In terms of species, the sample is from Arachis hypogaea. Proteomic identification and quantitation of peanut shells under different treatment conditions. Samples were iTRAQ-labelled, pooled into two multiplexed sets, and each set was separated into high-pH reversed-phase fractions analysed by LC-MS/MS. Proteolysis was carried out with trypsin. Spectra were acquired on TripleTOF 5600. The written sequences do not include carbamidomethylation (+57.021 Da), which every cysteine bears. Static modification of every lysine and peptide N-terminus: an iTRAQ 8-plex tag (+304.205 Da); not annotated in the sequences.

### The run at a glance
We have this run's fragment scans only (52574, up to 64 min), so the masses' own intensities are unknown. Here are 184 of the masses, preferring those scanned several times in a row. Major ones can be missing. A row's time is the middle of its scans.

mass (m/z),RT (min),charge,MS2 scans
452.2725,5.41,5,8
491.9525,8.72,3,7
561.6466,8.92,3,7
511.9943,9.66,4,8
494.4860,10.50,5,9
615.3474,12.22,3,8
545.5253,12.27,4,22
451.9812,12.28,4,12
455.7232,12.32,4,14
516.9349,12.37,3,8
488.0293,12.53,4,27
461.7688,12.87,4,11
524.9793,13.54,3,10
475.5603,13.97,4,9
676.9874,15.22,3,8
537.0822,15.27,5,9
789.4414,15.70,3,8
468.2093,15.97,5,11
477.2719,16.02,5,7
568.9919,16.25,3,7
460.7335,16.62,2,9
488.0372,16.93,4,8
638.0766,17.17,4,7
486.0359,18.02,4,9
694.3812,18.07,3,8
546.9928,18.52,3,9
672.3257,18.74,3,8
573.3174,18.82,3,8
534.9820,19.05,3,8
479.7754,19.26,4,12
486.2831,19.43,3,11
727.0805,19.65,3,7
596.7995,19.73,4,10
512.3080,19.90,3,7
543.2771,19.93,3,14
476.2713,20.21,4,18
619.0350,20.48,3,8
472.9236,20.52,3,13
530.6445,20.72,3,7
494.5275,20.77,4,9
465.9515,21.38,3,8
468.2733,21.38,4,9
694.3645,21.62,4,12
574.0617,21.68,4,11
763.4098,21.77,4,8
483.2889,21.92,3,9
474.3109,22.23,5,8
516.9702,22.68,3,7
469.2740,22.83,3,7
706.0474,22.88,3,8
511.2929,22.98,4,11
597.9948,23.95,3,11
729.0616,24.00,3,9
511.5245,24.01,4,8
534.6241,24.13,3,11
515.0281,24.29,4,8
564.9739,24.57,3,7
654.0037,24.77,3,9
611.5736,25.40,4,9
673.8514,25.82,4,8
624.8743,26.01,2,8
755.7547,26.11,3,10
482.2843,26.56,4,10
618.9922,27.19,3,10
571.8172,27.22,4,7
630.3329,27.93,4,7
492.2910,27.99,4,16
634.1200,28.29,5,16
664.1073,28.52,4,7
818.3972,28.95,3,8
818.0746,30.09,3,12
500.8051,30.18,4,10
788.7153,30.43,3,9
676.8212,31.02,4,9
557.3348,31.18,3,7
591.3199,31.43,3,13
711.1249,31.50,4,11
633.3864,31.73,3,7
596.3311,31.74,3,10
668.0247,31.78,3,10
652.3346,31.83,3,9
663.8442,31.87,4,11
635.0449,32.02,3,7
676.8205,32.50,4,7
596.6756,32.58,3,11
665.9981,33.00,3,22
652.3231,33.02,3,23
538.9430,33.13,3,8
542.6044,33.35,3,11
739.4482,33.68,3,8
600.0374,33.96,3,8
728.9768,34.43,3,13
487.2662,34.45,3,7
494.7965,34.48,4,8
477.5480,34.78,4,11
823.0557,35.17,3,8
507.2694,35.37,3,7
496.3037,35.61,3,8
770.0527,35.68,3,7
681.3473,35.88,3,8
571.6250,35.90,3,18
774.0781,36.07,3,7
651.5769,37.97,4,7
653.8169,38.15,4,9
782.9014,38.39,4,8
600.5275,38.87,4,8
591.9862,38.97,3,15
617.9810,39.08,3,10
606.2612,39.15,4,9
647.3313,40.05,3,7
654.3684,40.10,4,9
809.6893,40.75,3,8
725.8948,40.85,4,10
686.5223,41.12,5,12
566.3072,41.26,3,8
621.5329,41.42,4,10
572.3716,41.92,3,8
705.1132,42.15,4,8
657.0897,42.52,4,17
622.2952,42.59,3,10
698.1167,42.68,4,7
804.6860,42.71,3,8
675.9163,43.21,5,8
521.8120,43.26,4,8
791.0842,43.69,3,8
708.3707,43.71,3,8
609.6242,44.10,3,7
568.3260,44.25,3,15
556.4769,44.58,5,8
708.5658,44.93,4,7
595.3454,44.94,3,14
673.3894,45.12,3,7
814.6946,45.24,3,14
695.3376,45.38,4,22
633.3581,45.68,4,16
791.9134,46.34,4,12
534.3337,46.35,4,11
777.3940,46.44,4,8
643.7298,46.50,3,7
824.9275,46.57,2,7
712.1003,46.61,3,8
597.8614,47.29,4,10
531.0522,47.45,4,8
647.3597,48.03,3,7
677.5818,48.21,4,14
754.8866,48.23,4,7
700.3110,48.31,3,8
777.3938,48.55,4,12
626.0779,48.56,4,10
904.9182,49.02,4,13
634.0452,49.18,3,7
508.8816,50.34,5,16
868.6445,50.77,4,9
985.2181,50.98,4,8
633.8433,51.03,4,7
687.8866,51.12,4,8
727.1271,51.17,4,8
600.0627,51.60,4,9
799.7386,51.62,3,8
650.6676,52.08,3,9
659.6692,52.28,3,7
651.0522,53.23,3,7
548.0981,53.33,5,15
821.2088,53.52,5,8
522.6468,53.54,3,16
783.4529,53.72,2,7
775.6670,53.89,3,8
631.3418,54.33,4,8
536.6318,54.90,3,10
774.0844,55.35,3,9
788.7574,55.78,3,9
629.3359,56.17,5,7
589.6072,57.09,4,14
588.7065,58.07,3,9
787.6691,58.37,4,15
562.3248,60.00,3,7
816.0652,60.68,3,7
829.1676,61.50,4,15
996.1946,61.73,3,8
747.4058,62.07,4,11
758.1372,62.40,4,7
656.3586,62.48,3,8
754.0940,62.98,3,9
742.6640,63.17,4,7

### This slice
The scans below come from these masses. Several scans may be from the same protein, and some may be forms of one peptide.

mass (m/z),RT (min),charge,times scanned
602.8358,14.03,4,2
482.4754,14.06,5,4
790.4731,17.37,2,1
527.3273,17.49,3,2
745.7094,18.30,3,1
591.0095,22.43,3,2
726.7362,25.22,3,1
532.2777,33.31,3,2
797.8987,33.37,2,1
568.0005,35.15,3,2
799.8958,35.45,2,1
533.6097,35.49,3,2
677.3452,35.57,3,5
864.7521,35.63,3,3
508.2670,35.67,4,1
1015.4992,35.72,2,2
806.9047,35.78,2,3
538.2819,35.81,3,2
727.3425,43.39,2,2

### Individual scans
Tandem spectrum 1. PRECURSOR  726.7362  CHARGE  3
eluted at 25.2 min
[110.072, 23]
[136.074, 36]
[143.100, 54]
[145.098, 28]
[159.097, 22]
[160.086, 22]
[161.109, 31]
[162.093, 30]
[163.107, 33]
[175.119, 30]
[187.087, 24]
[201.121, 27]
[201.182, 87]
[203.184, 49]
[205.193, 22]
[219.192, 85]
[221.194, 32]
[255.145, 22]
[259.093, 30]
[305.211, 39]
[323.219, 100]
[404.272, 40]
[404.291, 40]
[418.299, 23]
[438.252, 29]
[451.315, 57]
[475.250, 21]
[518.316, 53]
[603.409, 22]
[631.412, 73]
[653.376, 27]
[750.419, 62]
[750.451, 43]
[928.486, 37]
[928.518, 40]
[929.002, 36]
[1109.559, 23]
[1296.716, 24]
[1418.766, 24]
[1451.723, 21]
Proposed sequence: VNLIEAQDLQPSDK - 90%
From: C2 domain-containing protein (Ahy_A02g007528, A0A445ECN7)
Assigned peaks:
305.21,cleaved tag
404.27,b1
451.32,y1
518.32,b2
603.41,a3
631.41,b3
653.38,y3
750.42,y4

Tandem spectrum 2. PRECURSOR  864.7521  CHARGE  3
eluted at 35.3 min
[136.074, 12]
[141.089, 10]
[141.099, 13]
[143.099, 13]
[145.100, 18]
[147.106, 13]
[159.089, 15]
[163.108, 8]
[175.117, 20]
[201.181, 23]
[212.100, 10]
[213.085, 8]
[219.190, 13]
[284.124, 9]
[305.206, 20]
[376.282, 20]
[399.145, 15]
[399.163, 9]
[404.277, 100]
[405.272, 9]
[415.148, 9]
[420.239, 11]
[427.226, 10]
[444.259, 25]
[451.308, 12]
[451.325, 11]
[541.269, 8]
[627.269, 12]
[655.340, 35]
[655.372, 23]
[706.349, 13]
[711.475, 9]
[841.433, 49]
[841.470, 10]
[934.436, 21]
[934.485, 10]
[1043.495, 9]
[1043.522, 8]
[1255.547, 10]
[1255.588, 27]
Proposed sequence: VPPLPADDLDPDSDWPNPATR - 90%
From: Cleavage and polyadenylation specificity factor 160 kDa subunit (Ahy_B05g074157, A0A444YY22)
Assigned peaks:
159.09,W immonium
175.12,y1
284.12,internal PAD
376.28,a1
404.28,b1
415.15,internal DPDS
427.23,y4-NH3
444.26,y4
541.27,y5-NH3
627.27,internal PADDLD
655.34,y6
711.48,b4
841.43,y7
1043.50,y9
1255.59,y11

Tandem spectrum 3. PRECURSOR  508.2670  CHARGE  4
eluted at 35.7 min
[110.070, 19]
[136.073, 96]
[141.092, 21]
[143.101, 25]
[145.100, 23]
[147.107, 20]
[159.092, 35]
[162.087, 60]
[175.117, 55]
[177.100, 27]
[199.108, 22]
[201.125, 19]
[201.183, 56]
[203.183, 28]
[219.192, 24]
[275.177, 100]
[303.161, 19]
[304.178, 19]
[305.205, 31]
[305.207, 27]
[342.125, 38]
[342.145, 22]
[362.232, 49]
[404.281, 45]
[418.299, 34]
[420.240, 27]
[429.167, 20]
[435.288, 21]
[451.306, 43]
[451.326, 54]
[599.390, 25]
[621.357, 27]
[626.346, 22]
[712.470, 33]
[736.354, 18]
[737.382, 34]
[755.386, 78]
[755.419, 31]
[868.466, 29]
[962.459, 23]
Proposed sequence: GTYEIISPEDIGFER - 99%
From: 2-isopropylmalate synthase (Ahy_B09g099473, A0A444XTV0)
Assigned peaks:
136.07,Y immonium
175.12,y1
342.13,internal PED
362.23,b1
435.29,a2
626.35,b3
736.35,y6
737.38,b4-H2O
755.39,b4
868.47,b5
962.46,y8

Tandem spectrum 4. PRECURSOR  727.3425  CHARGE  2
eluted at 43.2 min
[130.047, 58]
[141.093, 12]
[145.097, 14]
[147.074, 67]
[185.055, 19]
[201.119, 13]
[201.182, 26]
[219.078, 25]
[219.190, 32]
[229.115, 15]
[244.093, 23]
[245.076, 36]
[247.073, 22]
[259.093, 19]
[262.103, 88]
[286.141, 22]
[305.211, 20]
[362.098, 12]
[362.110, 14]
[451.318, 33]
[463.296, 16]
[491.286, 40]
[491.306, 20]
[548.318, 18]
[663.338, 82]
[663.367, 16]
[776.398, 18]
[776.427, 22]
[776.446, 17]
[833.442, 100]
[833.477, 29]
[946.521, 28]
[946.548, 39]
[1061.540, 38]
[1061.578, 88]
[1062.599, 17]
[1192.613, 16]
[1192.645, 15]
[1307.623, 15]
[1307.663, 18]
Proposed sequence: WGDLGIDMDQ - 99%
From: Glucose-6-phosphate 1-dehydrogenase (Ahy_A04g017237, A0A445DAE4)
Assigned peaks:
130.05,y1-NH3
147.07,y1
219.08,internal DM-CO
244.09,y2-H2O
245.08,y2-NH3
247.07,internal DM
262.10,y2
286.14,internal GDL
305.21,cleaved tag
362.10,internal DMD
463.30,a1
491.29,b1
548.32,b2
663.34,b3
776.43,b4
833.44,b5
946.52,b6
1061.54,b7
1192.61,b8
1307.62,b9

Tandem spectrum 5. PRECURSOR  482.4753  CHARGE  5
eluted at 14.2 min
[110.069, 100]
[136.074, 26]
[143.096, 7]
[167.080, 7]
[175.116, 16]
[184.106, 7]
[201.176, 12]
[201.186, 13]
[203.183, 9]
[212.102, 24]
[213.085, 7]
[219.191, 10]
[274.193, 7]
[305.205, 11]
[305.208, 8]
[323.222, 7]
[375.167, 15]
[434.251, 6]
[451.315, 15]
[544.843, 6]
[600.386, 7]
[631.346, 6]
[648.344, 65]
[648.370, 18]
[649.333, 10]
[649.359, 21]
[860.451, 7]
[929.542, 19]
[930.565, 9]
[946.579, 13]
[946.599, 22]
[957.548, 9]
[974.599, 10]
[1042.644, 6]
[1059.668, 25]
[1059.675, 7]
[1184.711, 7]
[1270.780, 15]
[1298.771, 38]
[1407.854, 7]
Proposed sequence: RRPPYIPNHIPDPNYVR - 90%
From: 2-isopropylmalate synthase (Ahy_B09g099473, A0A444XTV0)
Assigned peaks:
110.07,H immonium
136.07,Y immonium
175.12,y1
212.10,internal PN
213.09,internal PD
375.17,internal PNY
600.39,b2-NH3
648.34,y5
929.54,b13^2
957.55,b5-NH3
974.60,b5
1184.71,b7
1298.77,b8

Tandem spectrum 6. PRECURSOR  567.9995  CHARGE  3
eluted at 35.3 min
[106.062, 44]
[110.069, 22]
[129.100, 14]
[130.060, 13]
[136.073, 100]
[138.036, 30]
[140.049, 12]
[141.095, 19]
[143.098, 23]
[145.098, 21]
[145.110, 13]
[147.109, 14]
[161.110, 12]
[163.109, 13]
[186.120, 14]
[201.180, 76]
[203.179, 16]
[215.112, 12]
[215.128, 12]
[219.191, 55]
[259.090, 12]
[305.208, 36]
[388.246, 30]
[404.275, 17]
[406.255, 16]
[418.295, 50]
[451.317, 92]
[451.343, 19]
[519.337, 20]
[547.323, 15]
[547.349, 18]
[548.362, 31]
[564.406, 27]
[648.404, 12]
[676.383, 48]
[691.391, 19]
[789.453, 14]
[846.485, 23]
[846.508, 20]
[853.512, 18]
Proposed sequence: LEELGYELK - 99%
From: 2-isopropylmalate synthase (Ahy_B09g099473, A0A444XTV0)
Assigned peaks:
136.07,Y immonium
418.30,b1
451.32,y1
519.34,a2
547.35,b2
564.41,y2
676.38,b3
789.45,b4
846.49,b5

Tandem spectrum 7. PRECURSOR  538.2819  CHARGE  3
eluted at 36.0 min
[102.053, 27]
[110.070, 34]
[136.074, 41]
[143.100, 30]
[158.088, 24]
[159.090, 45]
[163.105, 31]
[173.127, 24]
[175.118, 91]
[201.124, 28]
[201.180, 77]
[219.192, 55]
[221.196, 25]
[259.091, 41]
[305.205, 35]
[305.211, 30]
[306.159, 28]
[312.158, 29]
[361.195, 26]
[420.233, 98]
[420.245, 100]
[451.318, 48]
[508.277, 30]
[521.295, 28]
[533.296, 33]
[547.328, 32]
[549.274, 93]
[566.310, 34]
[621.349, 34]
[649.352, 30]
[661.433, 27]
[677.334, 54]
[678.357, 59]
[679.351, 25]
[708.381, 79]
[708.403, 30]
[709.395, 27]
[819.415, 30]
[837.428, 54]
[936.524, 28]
Proposed sequence: DEQVESLFWR - 99%
From: 2-isopropylmalate synthase (Ahy_B09g099473, A0A444XTV0)
Assigned peaks:
159.09,W immonium
173.13,internal SL-CO
175.12,y1
201.12,internal SL
305.21,cleaved tag
361.20,y2
420.25,b1
508.28,y3
521.30,a2
549.27,b2
621.35,y4
649.35,a3
677.33,b3
708.38,y5
819.42,y6-H2O
837.43,y6

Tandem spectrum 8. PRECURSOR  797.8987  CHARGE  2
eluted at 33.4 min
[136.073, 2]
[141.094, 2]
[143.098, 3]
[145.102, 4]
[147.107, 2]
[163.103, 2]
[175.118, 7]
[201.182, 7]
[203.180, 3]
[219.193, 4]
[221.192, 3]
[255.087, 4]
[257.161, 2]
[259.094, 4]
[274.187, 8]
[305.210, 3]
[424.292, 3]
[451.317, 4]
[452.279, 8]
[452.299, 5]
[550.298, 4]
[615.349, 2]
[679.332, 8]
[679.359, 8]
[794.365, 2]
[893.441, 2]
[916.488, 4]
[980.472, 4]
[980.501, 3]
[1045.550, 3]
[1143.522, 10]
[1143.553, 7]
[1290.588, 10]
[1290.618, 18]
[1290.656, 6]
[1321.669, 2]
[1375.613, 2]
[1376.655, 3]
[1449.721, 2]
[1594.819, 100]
Proposed sequence: FYSVDEFEVR - 99%
From: Cleavage and polyadenylation specificity factor 160 kDa subunit (Ahy_B05g074157, A0A444YY22)
Assigned peaks:
136.07,Y immonium
175.12,y1
257.16,y2-NH3
274.19,y2
305.21,cleaved tag
424.29,a1
452.28,b1
550.30,y4
615.35,b2
679.33,y5
794.37,y6
893.44,y7
916.49,b5
980.47,y8
1143.52,y9

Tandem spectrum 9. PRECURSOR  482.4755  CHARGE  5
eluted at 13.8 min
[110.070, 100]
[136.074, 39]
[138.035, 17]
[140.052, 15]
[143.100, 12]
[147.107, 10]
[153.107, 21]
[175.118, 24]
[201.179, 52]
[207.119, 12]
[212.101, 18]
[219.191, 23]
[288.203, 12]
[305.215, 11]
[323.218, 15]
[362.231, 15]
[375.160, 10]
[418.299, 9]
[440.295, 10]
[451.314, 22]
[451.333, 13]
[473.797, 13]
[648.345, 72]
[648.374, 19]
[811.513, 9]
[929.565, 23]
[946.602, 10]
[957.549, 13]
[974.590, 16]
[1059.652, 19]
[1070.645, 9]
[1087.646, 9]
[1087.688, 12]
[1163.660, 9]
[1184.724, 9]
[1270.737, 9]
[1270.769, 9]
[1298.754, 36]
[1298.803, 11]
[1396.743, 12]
The same precursor as scan 5 and at about the same time. Recurring here: that scan's b5, b7, b8, y1 and y5.
Proposed sequence: RRPPYIPNHIPDPNYVR - 90%
From: 2-isopropylmalate synthase (Ahy_B09g099473, A0A444XTV0)
Assigned peaks:
110.07,H immonium
136.07,Y immonium
175.12,y1
212.10,internal PN
648.35,y5
811.51,b4
957.55,b5-NH3
974.59,b5
1070.65,b6-NH3
1087.69,b6
1184.72,b7
1270.77,a8
1298.75,b8

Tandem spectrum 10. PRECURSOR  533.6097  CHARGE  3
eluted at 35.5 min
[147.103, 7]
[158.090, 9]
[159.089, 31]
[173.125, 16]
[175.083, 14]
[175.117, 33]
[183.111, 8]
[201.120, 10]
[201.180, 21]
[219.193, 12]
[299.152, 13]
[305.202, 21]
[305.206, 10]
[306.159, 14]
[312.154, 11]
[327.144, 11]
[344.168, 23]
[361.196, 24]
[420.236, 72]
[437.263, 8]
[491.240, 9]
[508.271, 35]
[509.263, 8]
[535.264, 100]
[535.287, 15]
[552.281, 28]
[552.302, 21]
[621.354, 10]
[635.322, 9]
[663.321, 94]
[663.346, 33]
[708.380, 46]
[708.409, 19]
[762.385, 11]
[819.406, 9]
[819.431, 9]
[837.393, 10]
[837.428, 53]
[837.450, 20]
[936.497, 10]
Proposed sequence: DDQVESLFWR - 99%
From: a variant or close relative of 2-isopropylmalate synthase (Ahy_B09g099473, A0A444XTV0)
Assigned peaks:
158.09,y1-NH3
159.09,W immonium
175.12,y1
183.11,internal SL-H2O
201.12,internal SL
344.17,y2-NH3
361.20,y2
420.24,b1
491.24,y3-NH3
508.27,y3
535.26,b2
621.35,y4
635.32,a3
663.32,b3
708.38,y5
762.39,b4
819.41,y6-H2O
837.43,y6
936.50,y7

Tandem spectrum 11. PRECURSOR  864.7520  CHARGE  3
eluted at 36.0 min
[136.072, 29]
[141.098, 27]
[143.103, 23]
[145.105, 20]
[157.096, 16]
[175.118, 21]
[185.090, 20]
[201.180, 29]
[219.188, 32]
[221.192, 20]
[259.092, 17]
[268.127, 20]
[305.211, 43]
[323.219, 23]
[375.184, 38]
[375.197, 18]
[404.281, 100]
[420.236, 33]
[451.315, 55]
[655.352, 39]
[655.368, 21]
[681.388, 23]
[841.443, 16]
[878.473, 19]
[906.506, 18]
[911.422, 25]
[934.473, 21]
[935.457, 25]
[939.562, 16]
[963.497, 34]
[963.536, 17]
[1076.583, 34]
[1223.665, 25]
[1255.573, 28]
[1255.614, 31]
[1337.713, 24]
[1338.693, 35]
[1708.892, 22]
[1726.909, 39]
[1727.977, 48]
Same precursor as scan 2. Recurring here: scan 2's b1, y1, y6, y7 and y11.
Proposed sequence: VPPLPADDLDPDSDWPNPATR - 90%
From: Cleavage and polyadenylation specificity factor 160 kDa subunit (Ahy_B05g074157, A0A444YY22)
Assigned peaks:
175.12,y1
305.21,cleaved tag
404.28,b1
655.35,y6
841.44,y7
1255.57,y11
1337.71,b10

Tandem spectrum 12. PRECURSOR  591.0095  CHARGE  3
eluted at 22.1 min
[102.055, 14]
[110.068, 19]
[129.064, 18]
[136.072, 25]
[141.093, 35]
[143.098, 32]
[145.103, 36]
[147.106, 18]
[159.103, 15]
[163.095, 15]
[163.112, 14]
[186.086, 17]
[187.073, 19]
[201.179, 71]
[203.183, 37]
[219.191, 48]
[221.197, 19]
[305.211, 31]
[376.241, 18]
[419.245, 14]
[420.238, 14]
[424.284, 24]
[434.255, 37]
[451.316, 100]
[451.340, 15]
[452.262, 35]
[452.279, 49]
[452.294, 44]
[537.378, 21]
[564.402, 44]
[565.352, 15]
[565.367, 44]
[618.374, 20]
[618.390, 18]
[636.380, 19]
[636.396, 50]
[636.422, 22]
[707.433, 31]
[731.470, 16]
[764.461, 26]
Proposed sequence: FLAAGEEGQIK - 99%
From: CTLH domain-containing protein (Ahy_B06g080976, A0A444YJL3)
Assigned peaks:
102.06,E immonium
305.21,cleaved tag
424.28,a1
451.32,y1
452.28,b1
537.38,a2
564.40,y2
565.37,b2
618.39,b3-H2O
636.40,b3
707.43,b4
731.47,y4-H2O
764.46,b5

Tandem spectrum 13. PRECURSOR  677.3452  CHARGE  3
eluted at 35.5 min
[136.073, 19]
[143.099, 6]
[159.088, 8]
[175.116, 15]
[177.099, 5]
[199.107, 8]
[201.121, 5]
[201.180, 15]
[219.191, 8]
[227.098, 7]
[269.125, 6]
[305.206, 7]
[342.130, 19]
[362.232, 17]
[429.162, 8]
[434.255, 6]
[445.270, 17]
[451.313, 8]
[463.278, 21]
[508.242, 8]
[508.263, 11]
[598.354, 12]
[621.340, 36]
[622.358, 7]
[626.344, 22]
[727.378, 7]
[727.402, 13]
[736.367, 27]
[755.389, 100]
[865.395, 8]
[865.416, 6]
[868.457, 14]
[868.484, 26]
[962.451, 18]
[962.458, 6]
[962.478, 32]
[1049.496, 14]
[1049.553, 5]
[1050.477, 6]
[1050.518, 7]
The same neutral mass as scan 3, at another charge and at about the same time. Shared peaks include scan 3's b1, b3, b4, b5, y1, y6 and y8.
Proposed sequence: GTYEIISPEDIGFER - 99%
From: 2-isopropylmalate synthase (Ahy_B09g099473, A0A444XTV0)
Assigned peaks:
175.12,y1
342.13,internal PED
362.23,b1
429.16,internal SPED
445.27,b2-H2O
463.28,b2
508.24,y4
598.35,a3
621.34,y5
626.34,b3
736.37,y6
755.39,b4
865.40,y7
868.48,b5
962.46,y8
1049.50,y9

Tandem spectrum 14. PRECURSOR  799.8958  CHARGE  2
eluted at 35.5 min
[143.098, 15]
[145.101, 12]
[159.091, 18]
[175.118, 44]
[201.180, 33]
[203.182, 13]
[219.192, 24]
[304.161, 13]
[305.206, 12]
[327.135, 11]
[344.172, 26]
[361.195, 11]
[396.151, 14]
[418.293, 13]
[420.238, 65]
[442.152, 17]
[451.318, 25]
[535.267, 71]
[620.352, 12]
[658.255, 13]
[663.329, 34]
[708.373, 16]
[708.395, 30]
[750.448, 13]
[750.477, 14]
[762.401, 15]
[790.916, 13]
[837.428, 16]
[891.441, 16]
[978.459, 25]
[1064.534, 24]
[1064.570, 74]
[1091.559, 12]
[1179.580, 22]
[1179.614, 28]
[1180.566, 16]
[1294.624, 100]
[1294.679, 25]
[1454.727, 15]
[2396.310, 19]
The same neutral mass as scan 10, in a different charge state and at about the same time. The peaks in common include scan 10's b1, b2, b3, b4, y1, y2, y5 and y6.
Proposed sequence: DDQVESLFWR - 99%
From: a variant or close relative of 2-isopropylmalate synthase (Ahy_B09g099473, A0A444XTV0)
Assigned peaks:
159.09,W immonium
175.12,y1
344.17,y2-NH3
361.20,y2
420.24,b1
535.27,b2
663.33,b3
708.37,y5
762.40,b4
790.92,prec-H2O^2
837.43,y6
891.44,b5
978.46,b6
1064.57,y8
1091.56,b7
1179.58,y9

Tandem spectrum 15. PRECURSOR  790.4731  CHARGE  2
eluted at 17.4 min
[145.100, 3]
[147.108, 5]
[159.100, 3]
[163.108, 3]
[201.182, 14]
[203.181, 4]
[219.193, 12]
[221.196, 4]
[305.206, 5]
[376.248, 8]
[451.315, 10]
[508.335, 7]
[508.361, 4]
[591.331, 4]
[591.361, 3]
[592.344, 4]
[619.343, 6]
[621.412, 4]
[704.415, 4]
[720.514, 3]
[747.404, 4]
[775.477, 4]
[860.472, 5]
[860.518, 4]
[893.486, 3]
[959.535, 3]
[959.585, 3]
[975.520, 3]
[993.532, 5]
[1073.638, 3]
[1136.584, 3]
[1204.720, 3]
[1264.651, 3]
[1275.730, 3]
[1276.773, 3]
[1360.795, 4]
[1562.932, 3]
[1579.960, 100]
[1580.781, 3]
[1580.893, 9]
Proposed sequence: ANEAGIVLGK - 99%
From: 2-isopropylmalate synthase (Ahy_B09g099473, A0A444XTV0)
Assigned peaks:
376.25,b1
451.32,y1
508.34,y2
591.33,a3
619.34,b3
621.41,y3
747.40,b5
860.47,b6
959.54,b7
1073.64,y8-NH3
1204.72,y9
1579.96,prec

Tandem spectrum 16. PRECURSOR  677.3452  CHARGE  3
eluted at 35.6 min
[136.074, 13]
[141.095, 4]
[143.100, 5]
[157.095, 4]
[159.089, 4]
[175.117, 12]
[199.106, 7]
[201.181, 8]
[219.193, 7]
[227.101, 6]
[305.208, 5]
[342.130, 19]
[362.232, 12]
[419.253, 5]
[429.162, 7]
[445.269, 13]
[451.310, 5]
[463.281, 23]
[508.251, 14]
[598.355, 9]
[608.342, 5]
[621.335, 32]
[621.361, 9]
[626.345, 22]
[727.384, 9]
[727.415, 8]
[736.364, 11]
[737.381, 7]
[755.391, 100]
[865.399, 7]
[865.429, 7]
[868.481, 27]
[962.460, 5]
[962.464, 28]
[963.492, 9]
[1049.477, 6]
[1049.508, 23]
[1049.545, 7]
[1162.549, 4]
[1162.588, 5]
Same precursor as scan 13 and at about the same time. Shared peaks include scan 13's b5, y1, y4, y5, y6, y7, y8 and y9.
Proposed sequence: GTYEIISPEDIGFER - 99%
From: 2-isopropylmalate synthase (Ahy_B09g099473, A0A444XTV0)
Assigned peaks:
136.07,Y immonium
175.12,y1
199.11,internal PE-CO
227.10,internal PE
342.13,internal PED
362.23,b1
429.16,internal SPED
445.27,b2-H2O
463.28,b2
508.25,y4
598.36,a3
608.34,b3-H2O
621.34,y5
626.35,b3
736.36,y6
737.38,b4-H2O
755.39,b4
865.40,y7
868.48,b5
962.46,y8
1049.48,y9
1162.59,y10

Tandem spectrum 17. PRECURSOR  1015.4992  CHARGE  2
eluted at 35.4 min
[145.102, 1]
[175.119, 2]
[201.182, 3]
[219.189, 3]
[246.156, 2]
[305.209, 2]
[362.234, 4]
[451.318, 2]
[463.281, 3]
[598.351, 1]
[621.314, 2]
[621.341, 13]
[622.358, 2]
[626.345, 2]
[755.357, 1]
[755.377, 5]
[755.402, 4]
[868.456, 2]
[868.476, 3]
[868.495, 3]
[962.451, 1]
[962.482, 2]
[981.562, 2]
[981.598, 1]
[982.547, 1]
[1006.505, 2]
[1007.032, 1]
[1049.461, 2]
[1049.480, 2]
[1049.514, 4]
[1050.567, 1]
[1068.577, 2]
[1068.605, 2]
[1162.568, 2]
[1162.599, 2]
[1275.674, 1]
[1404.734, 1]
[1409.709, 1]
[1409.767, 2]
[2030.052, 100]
Same neutral mass as scan 13, at another charge and at about the same time. Shared peaks include scan 13's b2, b3, b4, b5, y1, y5, y8 and y9.
Proposed sequence: GTYEIISPEDIGFER - 99%
From: 2-isopropylmalate synthase (Ahy_B09g099473, A0A444XTV0)
Assigned peaks:
175.12,y1
362.23,b1
463.28,b2
598.35,a3
621.34,y5
626.35,b3
755.38,b4
868.48,b5
962.45,y8
981.56,b6
1006.51,prec-H2O^2
1049.48,y9
1050.57,b7-H2O
1068.58,b7
1162.57,y10
1275.67,y11
1409.71,b10

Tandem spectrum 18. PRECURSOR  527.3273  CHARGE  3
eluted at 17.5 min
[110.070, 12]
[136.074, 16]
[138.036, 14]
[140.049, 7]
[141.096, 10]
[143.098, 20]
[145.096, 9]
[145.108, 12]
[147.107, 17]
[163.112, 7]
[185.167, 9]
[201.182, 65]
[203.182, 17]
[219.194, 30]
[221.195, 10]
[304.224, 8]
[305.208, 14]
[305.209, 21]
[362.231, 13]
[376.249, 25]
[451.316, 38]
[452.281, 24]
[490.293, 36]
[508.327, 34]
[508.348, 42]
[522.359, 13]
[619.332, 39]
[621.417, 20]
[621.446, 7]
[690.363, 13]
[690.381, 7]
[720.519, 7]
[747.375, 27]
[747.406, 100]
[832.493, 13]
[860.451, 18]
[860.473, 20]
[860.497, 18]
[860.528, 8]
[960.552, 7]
Same neutral mass as scan 15, at another charge and at about the same time. Recurring here: scan 15's b1, b3, b5, b6, y1, y2 and y3.
Proposed sequence: ANEAGIVLGK - 99%
From: 2-isopropylmalate synthase (Ahy_B09g099473, A0A444XTV0)
Assigned peaks:
305.21,cleaved tag
376.25,b1
451.32,y1
490.29,b2
508.35,y2
619.33,b3
621.42,y3
690.38,b4
747.41,b5
860.47,b6

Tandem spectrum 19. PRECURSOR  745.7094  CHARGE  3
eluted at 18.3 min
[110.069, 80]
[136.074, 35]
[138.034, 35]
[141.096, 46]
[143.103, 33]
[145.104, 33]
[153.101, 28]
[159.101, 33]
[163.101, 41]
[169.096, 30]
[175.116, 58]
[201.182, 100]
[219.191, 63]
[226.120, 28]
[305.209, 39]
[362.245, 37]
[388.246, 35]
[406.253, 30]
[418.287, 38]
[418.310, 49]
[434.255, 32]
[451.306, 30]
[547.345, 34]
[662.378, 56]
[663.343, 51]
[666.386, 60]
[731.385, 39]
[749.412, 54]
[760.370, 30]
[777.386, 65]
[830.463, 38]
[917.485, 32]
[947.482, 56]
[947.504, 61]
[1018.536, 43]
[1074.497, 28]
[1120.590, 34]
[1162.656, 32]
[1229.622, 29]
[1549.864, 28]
Proposed sequence: LEDSVSAGGPAGLNSTNVSR - 95%
From: Cleavage and polyadenylation specificity factor 160 kDa subunit (Ahy_B05g074157, A0A444YY22)
Assigned peaks:
175.12,y1
226.12,internal GPA
547.35,b2
662.38,b3
663.34,y6
731.39,b4-H2O
749.41,b4
760.37,y7-NH3
777.39,y7
830.46,b5-H2O
917.49,b6-H2O
947.48,y9
1018.54,y10
1120.59,b9
1229.62,y13

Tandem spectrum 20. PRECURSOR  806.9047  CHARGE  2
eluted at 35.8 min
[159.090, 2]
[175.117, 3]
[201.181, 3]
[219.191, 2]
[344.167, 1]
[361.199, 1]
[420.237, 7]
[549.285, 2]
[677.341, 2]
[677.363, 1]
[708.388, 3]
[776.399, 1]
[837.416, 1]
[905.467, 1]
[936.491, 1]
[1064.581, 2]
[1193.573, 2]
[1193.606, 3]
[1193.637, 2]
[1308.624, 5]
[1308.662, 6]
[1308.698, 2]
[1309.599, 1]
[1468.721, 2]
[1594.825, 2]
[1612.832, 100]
Same neutral mass as scan 7, in a different charge state and at about the same time. Recurring here: that scan's b1, b2, b3, y1, y2, y5 and y6.
Proposed sequence: DEQVESLFWR - 99%
From: 2-isopropylmalate synthase (Ahy_B09g099473, A0A444XTV0)
Assigned peaks:
159.09,W immonium
175.12,y1
344.17,y2-NH3
361.20,y2
420.24,b1
549.29,b2
677.34,b3
708.39,y5
776.40,b4
837.42,y6
905.47,b5
936.49,y7
1193.61,y9
1612.83,prec

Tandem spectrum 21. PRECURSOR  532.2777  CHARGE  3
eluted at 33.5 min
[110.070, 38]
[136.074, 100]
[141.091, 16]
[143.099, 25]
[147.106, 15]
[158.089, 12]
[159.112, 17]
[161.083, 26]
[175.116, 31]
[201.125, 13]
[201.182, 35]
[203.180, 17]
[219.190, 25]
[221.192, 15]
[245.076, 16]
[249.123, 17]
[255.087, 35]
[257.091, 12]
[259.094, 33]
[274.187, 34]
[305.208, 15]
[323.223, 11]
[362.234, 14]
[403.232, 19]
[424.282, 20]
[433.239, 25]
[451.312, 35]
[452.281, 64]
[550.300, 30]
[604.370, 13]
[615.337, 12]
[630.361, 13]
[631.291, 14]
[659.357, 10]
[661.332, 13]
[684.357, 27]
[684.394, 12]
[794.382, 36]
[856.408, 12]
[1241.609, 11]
Same neutral mass as scan 8, in a different charge state and at about the same time. Recurring here: scan 8's b1, b2, y1, y2, y4 and y6.
Proposed sequence: FYSVDEFEVR - 99%
From: Cleavage and polyadenylation specificity factor 160 kDa subunit (Ahy_B05g074157, A0A444YY22)
Assigned peaks:
136.07,Y immonium
175.12,y1
245.08,internal DE
274.19,y2
403.23,y3
424.28,a1
452.28,b1
550.30,y4
615.34,b2
661.33,y5-H2O
684.36,b3-H2O
794.38,y6

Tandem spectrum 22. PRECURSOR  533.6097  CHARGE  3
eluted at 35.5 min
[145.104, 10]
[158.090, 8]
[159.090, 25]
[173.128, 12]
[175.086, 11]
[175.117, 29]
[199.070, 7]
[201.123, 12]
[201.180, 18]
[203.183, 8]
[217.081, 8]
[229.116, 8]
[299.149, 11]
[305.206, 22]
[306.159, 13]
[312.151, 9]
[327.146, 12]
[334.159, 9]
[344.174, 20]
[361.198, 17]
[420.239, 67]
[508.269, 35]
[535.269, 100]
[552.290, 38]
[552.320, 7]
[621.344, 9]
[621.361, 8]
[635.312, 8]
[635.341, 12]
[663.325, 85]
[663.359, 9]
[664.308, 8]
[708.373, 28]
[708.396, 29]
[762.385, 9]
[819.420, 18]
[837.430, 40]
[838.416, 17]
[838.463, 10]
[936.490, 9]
The same precursor as scan 10 and at about the same time. Shared peaks include that scan's b4, y1, y2, y3, y4, y5, y6 and y7.
Proposed sequence: DDQVESLFWR - 99%
From: a variant or close relative of 2-isopropylmalate synthase (Ahy_B09g099473, A0A444XTV0)
Assigned peaks:
158.09,y1-NH3
159.09,W immonium
173.13,internal SL-CO
175.12,y1
199.07,internal ES-H2O
201.12,internal SL
217.08,internal ES
344.17,y2-NH3
361.20,y2
420.24,b1
508.27,y3
535.27,b2
621.34,y4
635.34,a3
663.33,b3
708.37,y5
762.39,b4
819.42,y6-H2O
837.43,y6
936.49,y7

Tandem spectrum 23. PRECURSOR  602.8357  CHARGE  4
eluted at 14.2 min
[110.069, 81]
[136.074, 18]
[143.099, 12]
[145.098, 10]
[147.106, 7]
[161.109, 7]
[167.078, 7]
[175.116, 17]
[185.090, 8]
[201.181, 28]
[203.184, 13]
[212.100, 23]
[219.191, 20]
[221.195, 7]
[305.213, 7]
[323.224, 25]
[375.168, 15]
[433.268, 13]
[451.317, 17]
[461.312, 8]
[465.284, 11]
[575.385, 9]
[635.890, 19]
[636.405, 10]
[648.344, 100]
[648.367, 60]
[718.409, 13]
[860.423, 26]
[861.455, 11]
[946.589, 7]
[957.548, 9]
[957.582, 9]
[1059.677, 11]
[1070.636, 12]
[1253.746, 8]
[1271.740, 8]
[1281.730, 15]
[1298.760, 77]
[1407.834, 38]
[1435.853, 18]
The same neutral mass as scan 5, in a different charge state and at about the same time. Shared peaks include that scan's b8, y1 and y5.
Proposed sequence: RRPPYIPNHIPDPNYVR - 90%
From: 2-isopropylmalate synthase (Ahy_B09g099473, A0A444XTV0)
Assigned peaks:
110.07,H immonium
136.07,Y immonium
175.12,y1
212.10,internal PN
305.21,cleaved tag
375.17,internal PNY
461.31,b1
648.34,y5
718.41,b9^2
860.42,y7
957.55,b5-NH3
1070.64,b6-NH3
1281.73,b8-NH3
1298.76,b8

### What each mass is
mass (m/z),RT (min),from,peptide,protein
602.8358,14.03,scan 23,RRPPYIPNHIPDPNYVR,2-isopropylmalate synthase (A0A444XTV0)
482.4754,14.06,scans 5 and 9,RRPPYIPNHIPDPNYVR,2-isopropylmalate synthase (A0A444XTV0)
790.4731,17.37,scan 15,ANEAGIVLGK,2-isopropylmalate synthase (A0A444XTV0)
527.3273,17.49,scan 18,ANEAGIVLGK,2-isopropylmalate synthase (A0A444XTV0)
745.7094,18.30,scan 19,LEDSVSAGGPAGLNSTNVSR,Cleavage and polyadenylation specificity factor 160 kDa subunit (A0A444YY22)
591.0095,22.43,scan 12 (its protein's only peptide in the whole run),FLAAGEEGQIK,CTLH domain-containing protein (A0A444YJL3) (rests on one peptide)
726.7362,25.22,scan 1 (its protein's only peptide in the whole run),VNLIEAQDLQPSDK,C2 domain-containing protein (A0A445ECN7) (rests on one peptide)
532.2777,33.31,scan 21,FYSVDEFEVR,Cleavage and polyadenylation specificity factor 160 kDa subunit (A0A444YY22)
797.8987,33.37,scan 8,FYSVDEFEVR,Cleavage and polyadenylation specificity factor 160 kDa subunit (A0A444YY22)
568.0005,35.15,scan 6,LEELGYELK,2-isopropylmalate synthase (A0A444XTV0)
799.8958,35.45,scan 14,DDQVESLFWR,a variant or close relative of 2-isopropylmalate synthase (A0A444XTV0)
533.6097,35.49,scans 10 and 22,DDQVESLFWR,a variant or close relative of 2-isopropylmalate synthase (A0A444XTV0)
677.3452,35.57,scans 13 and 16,GTYEIISPEDIGFER,2-isopropylmalate synthase (A0A444XTV0)
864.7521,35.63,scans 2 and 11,VPPLPADDLDPDSDWPNPATR,Cleavage and polyadenylation specificity factor 160 kDa subunit (A0A444YY22)
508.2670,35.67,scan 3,GTYEIISPEDIGFER,2-isopropylmalate synthase (A0A444XTV0)
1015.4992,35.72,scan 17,GTYEIISPEDIGFER,2-isopropylmalate synthase (A0A444XTV0)
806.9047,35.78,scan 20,DEQVESLFWR,2-isopropylmalate synthase (A0A444XTV0)
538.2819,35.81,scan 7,DEQVESLFWR,2-isopropylmalate synthase (A0A444XTV0)
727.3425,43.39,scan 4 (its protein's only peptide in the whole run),WGDLGIDMDQ,Glucose-6-phosphate 1-dehydrogenase (A0A445DAE4) (rests on one peptide)

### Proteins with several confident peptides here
- Scans 2, 8, 11, 19 and 21: 3 peptides of Cleavage and polyadenylation specificity factor 160 kDa subunit (Ahy_B05g074157, A0A444YY22). These scans cover residues 34-54, 898-917 and 1087-1096 of its 1458 residues.
- Scans 3, 5, 6, 7, 9, 10, 13, 14, 15, 16, 17, 18, 20, 22 and 23: 6 peptides of 2-isopropylmalate synthase (Ahy_B09g099473, A0A444XTV0) or of its close relatives.